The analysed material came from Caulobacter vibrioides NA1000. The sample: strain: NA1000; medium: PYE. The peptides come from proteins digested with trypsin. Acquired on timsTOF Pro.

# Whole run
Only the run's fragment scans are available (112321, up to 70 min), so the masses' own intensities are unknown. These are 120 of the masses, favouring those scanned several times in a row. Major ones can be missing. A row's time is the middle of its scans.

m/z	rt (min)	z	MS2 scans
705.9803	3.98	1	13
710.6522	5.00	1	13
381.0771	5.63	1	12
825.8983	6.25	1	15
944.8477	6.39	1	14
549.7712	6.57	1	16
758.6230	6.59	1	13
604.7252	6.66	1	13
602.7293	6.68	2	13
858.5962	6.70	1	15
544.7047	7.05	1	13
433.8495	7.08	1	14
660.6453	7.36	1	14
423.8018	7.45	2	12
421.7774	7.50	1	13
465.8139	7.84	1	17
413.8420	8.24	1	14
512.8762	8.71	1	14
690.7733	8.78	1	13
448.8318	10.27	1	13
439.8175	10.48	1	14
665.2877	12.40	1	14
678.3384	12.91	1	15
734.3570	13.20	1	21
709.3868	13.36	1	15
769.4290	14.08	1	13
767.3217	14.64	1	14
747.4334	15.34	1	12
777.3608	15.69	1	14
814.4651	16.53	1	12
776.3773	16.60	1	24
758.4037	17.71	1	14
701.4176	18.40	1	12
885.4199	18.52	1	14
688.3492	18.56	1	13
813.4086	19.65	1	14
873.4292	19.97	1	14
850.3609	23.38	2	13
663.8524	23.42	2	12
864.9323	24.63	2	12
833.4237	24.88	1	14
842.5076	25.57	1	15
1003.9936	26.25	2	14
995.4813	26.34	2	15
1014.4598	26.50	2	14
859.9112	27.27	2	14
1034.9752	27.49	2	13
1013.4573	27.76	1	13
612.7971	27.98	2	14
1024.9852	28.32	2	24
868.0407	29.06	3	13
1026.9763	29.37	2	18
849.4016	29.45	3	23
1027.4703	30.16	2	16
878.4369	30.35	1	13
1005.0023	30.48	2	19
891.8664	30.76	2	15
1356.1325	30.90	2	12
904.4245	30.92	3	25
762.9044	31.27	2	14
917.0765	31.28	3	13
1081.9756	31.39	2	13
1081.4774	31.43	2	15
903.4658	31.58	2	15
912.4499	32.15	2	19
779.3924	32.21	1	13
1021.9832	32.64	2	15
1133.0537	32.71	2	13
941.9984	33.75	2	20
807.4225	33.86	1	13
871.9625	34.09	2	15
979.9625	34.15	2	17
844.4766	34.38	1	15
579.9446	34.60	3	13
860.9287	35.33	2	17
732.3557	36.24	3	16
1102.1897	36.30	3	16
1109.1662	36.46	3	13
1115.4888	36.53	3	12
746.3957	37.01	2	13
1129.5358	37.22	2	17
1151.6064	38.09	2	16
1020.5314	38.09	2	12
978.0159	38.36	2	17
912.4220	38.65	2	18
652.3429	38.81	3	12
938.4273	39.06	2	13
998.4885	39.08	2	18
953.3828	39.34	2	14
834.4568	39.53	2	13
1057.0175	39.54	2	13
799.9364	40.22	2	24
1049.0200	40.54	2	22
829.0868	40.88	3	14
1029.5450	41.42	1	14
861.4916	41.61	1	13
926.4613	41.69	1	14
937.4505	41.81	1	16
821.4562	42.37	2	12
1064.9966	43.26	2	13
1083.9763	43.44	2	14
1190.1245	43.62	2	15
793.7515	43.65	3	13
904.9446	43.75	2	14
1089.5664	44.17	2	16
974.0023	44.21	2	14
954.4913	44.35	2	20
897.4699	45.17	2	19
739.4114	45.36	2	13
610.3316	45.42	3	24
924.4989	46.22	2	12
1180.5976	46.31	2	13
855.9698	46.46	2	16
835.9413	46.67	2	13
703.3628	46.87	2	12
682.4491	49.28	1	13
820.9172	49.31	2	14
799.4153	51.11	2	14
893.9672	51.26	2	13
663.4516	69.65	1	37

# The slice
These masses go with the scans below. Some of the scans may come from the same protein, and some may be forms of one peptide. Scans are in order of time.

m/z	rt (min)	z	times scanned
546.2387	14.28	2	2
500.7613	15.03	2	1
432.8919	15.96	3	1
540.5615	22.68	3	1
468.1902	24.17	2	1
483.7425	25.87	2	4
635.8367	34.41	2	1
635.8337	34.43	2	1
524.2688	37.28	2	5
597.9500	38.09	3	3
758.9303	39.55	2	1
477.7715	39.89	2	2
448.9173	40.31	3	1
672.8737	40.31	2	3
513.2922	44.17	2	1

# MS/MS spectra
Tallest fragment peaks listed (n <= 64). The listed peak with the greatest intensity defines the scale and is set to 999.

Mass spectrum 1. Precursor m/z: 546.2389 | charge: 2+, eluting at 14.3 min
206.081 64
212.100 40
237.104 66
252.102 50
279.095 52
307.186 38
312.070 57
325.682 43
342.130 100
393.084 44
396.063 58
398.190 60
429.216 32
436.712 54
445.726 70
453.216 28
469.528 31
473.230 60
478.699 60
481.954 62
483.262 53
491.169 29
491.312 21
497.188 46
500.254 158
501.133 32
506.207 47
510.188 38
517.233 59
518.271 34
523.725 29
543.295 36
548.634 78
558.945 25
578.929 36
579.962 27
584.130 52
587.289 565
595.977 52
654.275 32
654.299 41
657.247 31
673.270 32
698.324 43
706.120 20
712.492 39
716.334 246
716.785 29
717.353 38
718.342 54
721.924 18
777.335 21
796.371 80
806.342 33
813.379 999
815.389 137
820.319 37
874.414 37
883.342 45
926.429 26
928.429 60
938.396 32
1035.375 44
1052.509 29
Matched peaks: b2 at 279.095, int. DPE at 342.130, y8-H2O++ at 398.190, y5 at 500.254, y6 at 587.289, y7-H2O at 698.324, y7 at 716.334, y8-NH3 at 796.371, y8 at 813.379, b8 at 820.319, y9 at 928.429
ID: YDPESGGNPR
Confidence: 0.99
Lower-ranked matches: none in contention

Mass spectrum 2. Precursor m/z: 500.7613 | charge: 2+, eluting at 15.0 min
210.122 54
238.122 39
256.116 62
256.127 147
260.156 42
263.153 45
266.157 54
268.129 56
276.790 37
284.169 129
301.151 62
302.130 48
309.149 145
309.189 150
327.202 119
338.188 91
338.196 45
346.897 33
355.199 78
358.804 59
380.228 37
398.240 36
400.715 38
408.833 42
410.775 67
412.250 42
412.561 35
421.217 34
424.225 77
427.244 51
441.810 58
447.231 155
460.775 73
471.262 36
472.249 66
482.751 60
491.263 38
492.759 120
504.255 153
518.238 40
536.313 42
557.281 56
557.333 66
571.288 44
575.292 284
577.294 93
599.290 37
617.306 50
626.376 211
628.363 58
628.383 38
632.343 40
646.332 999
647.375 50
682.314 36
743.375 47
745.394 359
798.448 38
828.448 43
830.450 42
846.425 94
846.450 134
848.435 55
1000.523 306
Matched peaks: b3-H2O at 238.122, b3 at 256.127, y2 at 284.169, a4 at 327.202, b4 at 355.199, y3 at 447.231, y9++ at 472.249, y4 at 504.255, y5 at 575.292, y6 at 646.332, y7 at 745.394, y8-H2O at 828.448, y8 at 846.450
ID: GPTVAAGYHK
Confidence: 0.99
Lower-ranked matches: none in contention

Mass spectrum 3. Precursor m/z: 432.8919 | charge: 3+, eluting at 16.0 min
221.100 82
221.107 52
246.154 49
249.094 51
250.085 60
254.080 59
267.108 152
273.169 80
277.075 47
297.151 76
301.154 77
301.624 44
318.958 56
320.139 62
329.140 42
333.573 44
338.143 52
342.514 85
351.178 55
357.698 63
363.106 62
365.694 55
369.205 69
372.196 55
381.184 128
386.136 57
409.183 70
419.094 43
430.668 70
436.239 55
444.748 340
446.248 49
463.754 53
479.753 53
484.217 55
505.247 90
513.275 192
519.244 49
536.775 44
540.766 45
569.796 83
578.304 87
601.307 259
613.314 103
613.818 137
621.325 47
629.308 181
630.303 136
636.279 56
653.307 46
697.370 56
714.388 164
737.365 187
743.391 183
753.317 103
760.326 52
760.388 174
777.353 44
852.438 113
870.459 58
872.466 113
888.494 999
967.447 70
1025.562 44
Matched peaks: int. AEH at 338.143, a4 at 381.184, b4 at 409.183, y7-NH3++ at 436.239, y7++ at 444.748, y8++ at 513.275, b9++ at 519.244, y10++ at 613.314, y10++ isotope at 613.818, b7-NH3 at 760.326, b7 at 777.353, y7 at 888.494, y8 at 1025.562
ID: AAEHPDRPYLK
Confidence: 0.95
Lower-ranked matches: none in contention

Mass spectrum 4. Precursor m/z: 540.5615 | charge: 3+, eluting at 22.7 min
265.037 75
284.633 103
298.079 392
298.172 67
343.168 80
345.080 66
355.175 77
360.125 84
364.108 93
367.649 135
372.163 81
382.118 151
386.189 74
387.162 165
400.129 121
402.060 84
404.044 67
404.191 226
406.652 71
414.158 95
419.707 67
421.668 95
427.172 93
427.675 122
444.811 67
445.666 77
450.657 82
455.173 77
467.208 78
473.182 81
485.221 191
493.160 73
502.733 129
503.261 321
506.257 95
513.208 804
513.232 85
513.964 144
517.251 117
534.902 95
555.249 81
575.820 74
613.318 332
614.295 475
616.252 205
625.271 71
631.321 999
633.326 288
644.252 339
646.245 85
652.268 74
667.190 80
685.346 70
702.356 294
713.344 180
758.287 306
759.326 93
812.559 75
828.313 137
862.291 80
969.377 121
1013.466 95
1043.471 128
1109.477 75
Matched peaks: no ion series assigned
ID: no reliable match

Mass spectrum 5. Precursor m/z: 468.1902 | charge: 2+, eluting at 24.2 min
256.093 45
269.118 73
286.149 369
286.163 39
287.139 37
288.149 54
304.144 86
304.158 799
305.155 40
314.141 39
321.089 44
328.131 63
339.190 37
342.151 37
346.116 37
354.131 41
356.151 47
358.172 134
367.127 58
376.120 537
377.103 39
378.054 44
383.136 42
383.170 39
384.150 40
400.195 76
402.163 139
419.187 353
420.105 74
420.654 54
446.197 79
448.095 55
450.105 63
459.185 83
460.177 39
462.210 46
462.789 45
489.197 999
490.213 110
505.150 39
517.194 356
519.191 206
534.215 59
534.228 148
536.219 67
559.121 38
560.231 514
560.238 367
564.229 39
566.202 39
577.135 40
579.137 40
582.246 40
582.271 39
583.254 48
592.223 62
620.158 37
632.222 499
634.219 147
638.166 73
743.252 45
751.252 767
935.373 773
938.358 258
Matched peaks: y3 at 287.139, precursor-H2O++ at 459.185, y6 at 560.231, a5 at 564.229, b5 at 592.223, precursor at 935.373
ID: YDPESGGNP
Confidence: 0.35
Lower-ranked matches: none of these [0.65]

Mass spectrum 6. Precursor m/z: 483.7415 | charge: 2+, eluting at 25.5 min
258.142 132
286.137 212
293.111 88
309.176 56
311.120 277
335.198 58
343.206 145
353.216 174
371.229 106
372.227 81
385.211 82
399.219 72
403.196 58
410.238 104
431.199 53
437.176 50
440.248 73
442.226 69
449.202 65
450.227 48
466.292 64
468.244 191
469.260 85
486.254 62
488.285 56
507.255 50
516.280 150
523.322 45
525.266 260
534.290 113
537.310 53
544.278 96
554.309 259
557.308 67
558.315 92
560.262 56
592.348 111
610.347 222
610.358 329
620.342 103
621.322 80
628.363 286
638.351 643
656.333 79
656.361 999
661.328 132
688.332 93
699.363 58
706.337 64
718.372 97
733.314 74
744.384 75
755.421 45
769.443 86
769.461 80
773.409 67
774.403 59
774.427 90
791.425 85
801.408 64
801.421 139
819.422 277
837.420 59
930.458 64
Matched peaks: b2 at 258.142, int. LDG at 286.137, y2-H2O at 293.111, y2 at 311.120, b3-H2O at 353.216, b3 at 371.229, int. LDGL at 399.219, int. DGLY at 449.202, b4-H2O at 468.244, b4 at 486.254, b5-H2O at 525.266, a6 at 628.363, b6-H2O at 638.351, b6 at 656.361, a7 at 791.425, b7-H2O at 801.408, b7 at 819.422, y7 at 837.420
ID: EKLDGLYE
Confidence: 0.99
Lower-ranked matches: none in contention

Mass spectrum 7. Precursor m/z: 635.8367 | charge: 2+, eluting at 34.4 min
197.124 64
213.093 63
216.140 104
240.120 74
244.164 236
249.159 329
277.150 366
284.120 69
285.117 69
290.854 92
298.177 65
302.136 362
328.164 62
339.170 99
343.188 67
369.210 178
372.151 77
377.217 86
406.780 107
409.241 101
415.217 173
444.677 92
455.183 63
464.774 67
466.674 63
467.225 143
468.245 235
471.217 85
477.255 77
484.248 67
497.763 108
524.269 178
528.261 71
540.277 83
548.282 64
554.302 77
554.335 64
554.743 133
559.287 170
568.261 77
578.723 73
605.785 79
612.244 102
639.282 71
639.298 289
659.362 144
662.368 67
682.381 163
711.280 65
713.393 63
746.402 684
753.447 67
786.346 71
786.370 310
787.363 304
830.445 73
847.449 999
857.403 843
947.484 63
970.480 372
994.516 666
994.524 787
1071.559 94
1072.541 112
Matched peaks: y2 at 244.164, a2 at 249.159, b2 at 277.150, int. TGLP at 369.210, y9-H2O++ at 415.217, y10++ at 497.763, y11++ at 554.302, y7 at 659.362, y8 at 746.402, y9 at 847.449, b8 at 857.403, y10 at 994.524
ID: YLFTSGSTGLPK
Confidence: 0.99
Lower-ranked matches: none in contention
Likely also present: AETIAFDDYVK [z=2] - b3 at 302.136, y3 at 409.241, y4 at 524.269, y5 at 639.298, y6 at 786.370, y8 at 970.480

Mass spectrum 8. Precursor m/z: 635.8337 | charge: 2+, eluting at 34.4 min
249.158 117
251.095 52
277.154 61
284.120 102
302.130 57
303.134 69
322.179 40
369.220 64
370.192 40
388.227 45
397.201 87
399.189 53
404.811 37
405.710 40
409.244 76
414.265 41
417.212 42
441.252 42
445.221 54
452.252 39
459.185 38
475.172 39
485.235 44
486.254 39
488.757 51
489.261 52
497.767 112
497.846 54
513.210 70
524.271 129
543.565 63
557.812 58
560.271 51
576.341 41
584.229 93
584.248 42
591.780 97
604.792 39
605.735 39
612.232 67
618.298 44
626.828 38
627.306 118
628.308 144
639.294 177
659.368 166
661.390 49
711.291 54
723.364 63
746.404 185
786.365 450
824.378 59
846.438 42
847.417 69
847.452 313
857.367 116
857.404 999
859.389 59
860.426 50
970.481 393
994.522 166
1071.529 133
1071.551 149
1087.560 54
The same precursor as scan 7 and at about the same time. The peaks in common include that scan's b2, b8, y7, y8, y9, y10 and y10++.
Matched peaks: a2 at 249.158, b2 at 277.154, y10-H2O++ at 488.757, y10-H2O++ isotope at 489.261, y10++ at 497.767, precursor-H2O++ at 626.828, y7 at 659.368, y8 at 746.404, y9 at 847.452, b8 at 857.404, y10 at 994.522
ID: YLFTSGSTGLPK
Confidence: 0.90
Lower-ranked matches: none in contention
Likely also present: AETIAFDDYVK [z=2] - y3 at 409.244, b5 at 486.254, y4 at 524.271, y5 at 639.294, y6 at 786.365, y8 at 970.481, y9 at 1071.529

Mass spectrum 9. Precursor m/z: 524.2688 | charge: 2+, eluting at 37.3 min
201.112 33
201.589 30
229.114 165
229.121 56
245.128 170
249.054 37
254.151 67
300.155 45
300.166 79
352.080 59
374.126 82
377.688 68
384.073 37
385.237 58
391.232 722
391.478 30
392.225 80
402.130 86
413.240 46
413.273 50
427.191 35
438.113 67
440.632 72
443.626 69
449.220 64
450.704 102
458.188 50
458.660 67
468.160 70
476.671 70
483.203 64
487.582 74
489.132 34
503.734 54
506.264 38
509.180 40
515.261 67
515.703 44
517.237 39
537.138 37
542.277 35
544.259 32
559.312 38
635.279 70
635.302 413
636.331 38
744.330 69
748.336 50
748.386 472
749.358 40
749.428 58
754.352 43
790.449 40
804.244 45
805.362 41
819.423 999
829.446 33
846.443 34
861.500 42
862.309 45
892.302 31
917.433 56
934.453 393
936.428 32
Matched peaks: b2 at 229.121, int. PF at 245.128, b3 at 300.155, y3 at 391.232, b4 at 413.240, y4 at 506.264, precursor-H2O++ at 515.261, b5 at 542.277, y5 at 635.302, y6 at 748.386, b7 at 754.352, y7 at 819.423, y8-NH3 at 917.433, y8 at 934.453
ID: LDALEDPFK
Confidence: 0.99
Lower-ranked matches: none in contention

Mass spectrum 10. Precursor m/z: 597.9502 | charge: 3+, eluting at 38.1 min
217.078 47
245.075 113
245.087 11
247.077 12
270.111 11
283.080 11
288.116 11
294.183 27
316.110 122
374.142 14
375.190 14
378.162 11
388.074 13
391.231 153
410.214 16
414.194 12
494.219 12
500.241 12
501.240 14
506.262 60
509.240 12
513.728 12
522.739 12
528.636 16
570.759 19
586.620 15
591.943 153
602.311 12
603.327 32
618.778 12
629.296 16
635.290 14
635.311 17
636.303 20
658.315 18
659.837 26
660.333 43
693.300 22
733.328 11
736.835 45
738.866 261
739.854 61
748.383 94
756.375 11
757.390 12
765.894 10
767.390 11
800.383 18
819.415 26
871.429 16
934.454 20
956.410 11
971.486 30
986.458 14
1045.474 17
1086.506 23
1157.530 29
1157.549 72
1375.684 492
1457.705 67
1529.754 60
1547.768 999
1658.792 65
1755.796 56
Against scan 9, this peptide measures about 744.31 Da heavier. The peaks in common include that scan's y3, y4, y5, y6, y7 and y8. Moved by the same mass: scan 9's b4 to 1157.549 (b11 here).
Matched peaks: a2 at 217.078, b2 at 245.075, a3 at 288.116, y2 at 294.183, b3 at 316.110, y3 at 391.231, y7++ at 410.214, y4 at 506.262, b10-H2O++ at 513.728, b10++ at 522.739, b11-NH3++ at 570.759, precursor-H2O+++ at 591.943, y10++ at 602.311, b12-NH3++ at 635.290, y5 at 635.311, y11++ at 659.837, y13++ at 738.866, y6 at 748.383, y7 at 819.415, y8 at 934.454, b9-NH3 at 956.410, b11 at 1157.549, y12 at 1375.684, y14-H2O at 1529.754, y14 at 1547.768, y15-H2O at 1658.792
ID: DEATGDRLDALEDPFK
Confidence: 0.99
Lower-ranked matches: none in contention

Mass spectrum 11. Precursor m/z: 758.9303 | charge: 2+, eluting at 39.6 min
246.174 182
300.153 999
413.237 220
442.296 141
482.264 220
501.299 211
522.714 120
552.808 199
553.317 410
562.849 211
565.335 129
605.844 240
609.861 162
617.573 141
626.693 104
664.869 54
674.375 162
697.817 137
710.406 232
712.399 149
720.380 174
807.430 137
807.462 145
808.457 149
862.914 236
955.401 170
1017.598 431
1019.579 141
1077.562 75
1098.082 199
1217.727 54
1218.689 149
Matched peaks: b3 at 300.153, b4 at 413.237, y4 at 442.296, b5-H2O at 482.264, y10++ at 552.808, y12-H2O++ at 664.869, b7 at 710.406, b8 at 807.462, y9 at 1017.598, y11 at 1217.727
ID: AVQ(deam)ISPLPHMPVVK
Confidence: 0.75
Lower-ranked matches: none of these [0.25]

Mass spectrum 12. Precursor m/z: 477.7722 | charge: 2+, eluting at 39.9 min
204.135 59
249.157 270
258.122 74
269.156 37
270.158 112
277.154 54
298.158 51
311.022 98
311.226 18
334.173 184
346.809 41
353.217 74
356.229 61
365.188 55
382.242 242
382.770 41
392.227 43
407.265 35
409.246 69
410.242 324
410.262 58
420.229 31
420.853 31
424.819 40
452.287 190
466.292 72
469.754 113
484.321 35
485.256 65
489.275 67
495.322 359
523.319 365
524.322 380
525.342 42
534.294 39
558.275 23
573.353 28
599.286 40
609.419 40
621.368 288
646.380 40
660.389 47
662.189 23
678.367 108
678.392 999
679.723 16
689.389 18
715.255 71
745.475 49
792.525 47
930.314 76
Matched peaks: a2 at 249.157, y2 at 269.156, b2 at 277.154, b3 at 334.173, int. PAAL at 353.217, y3 at 382.242, y5 at 524.322, y6 at 621.368, y7 at 678.392
ID: YLGPAALLH
Confidence: 0.98
Lower-ranked matches: none in contention

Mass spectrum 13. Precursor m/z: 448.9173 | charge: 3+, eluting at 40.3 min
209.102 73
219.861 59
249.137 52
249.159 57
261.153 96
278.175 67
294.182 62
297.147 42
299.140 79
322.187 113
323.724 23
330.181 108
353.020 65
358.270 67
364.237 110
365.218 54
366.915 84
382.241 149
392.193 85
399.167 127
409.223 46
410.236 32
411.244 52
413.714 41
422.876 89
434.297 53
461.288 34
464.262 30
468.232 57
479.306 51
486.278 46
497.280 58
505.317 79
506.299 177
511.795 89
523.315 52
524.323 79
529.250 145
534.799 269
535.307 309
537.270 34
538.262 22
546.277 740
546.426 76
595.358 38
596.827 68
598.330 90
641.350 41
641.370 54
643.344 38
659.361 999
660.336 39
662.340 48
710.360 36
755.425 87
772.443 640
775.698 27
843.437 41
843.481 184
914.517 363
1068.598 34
Against scan 12, the neutral mass is about 390.20 Da heavier. Moved by the same mass: that scan's y2 to 659.361 (y5 here), y3 to 772.443 (y6 here), y5 to 914.517 (y8 here), y7 to 1068.598 (y10 here).
Matched peaks: int. HA at 209.102, a2 at 249.159, int. LHA at 322.187, y5++ at 330.181, y3-NH3 at 392.193, y4-NH3 at 529.250, y10++ at 534.799, y4 at 546.277, y5 at 659.361, y6-NH3 at 755.425, y6 at 772.443, y7 at 843.481, y8 at 914.517, y10 at 1068.598
ID: YLGPAALLHAYR
Confidence: 0.99
Lower-ranked matches: none in contention

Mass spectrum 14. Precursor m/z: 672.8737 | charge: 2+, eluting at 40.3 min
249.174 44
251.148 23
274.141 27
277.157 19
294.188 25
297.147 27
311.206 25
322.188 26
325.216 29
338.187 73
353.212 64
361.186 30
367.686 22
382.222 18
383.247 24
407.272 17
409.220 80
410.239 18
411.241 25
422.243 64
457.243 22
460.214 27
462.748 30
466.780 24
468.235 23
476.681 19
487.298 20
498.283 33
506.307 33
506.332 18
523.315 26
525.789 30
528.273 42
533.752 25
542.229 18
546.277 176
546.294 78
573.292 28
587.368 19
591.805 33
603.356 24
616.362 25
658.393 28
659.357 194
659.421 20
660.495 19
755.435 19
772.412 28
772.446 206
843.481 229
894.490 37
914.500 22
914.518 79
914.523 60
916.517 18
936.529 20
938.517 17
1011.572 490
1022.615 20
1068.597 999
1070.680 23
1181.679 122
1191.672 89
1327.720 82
Same neutral mass as scan 13, in a different charge state and at about the same time. Recurring here: scan 13's y4, y5, y6, y7, y8 and y10.
Matched peaks: int. LH at 251.148, b2 at 277.157, int. LHA at 322.188, y2 at 338.187, y3 at 409.220, y7++ at 422.243, y4 at 546.277, y5 at 659.357, y6 at 772.446, y7 at 843.481, y8 at 914.523, b9 at 936.529, y9 at 1011.572, y10 at 1068.597, y11 at 1181.679
ID: YLGPAALLHAYR
Confidence: 0.99
Lower-ranked matches: none in contention

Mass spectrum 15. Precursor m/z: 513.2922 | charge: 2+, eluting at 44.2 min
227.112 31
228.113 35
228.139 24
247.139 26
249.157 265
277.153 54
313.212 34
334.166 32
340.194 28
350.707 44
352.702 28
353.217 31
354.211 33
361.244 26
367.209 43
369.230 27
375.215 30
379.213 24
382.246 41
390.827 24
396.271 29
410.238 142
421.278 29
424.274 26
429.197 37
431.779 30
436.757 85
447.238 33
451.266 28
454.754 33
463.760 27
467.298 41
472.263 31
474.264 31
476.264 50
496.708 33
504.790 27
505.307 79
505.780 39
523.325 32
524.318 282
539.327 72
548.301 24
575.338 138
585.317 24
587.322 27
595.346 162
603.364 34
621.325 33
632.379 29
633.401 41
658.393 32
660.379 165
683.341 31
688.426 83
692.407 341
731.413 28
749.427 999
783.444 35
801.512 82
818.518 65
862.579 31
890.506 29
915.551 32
Against scan 12, this peptide measures about 71.04 Da heavier. The peaks in common include scan 12's b2. Shifted by that mass: scan 12's y2 to 340.194 (y3 here), y6 to 692.407 (y7 here), y7 to 749.427 (y8 here).
Matched peaks: y2 at 227.112, a2 at 249.157, b2 at 277.153, y3 at 340.194, int. PAAL at 353.217, y8++ at 375.215, y5 at 524.318, y6 at 595.346, y7 at 692.407, y8 at 749.427
ID: YLGPAALLHA
Confidence: 0.99
Lower-ranked matches: none in contention

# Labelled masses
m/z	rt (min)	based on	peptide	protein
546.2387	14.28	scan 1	YDPESGGNPR	Succinate dehydrogenase iron-sulfur subunit (A0A0H3CC40)
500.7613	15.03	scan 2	GPTVAAGYHK	Feruloyl-CoA synthetase (A0A0H3CBL8)
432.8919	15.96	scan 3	AAEHPDRPYLK	Feruloyl-CoA synthetase (A0A0H3CBL8)
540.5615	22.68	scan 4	unknown	-
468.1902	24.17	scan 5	YDPESGGNP (only a guess)	Succinate dehydrogenase iron-sulfur subunit (A0A0H3CC40), if the peptide is right
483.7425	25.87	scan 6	EKLDGLYE	Succinate dehydrogenase iron-sulfur subunit (A0A0H3CC40)
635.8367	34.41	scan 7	YLFTSGSTGLPK	Feruloyl-CoA synthetase (A0A0H3CBL8)
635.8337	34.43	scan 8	YLFTSGSTGLPK	Feruloyl-CoA synthetase (A0A0H3CBL8)
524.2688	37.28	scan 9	LDALEDPFK	Succinate dehydrogenase iron-sulfur subunit (A0A0H3CC40)
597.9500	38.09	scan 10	DEATGDRLDALEDPFK	Succinate dehydrogenase iron-sulfur subunit (A0A0H3CC40)
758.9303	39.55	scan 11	AVQ(deam)ISPLPHMPVVK (uncertain)	Succinate dehydrogenase iron-sulfur subunit (A0A0H3CC40), if the peptide is right
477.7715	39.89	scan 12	YLGPAALLH	Succinate dehydrogenase iron-sulfur subunit (A0A0H3CC40)
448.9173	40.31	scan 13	YLGPAALLHAYR	Succinate dehydrogenase iron-sulfur subunit (A0A0H3CC40)
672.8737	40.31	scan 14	YLGPAALLHAYR	Succinate dehydrogenase iron-sulfur subunit (A0A0H3CC40)
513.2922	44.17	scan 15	YLGPAALLHA	Succinate dehydrogenase iron-sulfur subunit (A0A0H3CC40)

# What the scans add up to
- Scans 1, 6, 9, 10, 12, 13, 14 and 15: 7 peptides of Succinate dehydrogenase iron-sulfur subunit (CCNA_03641, A0A0H3CC40). These scans cover residues 35-44, 163-170, 191-202 and 209-224 of its 260 residues. Scans 5 and 11 may belong here too.
- Scans 2, 3, 7 and 8: 3 peptides of Feruloyl-CoA synthetase (CCNA_03446, A0A0H3CBL8). These scans cover residues 61-71, 227-238 and 431-440 of its 621 residues.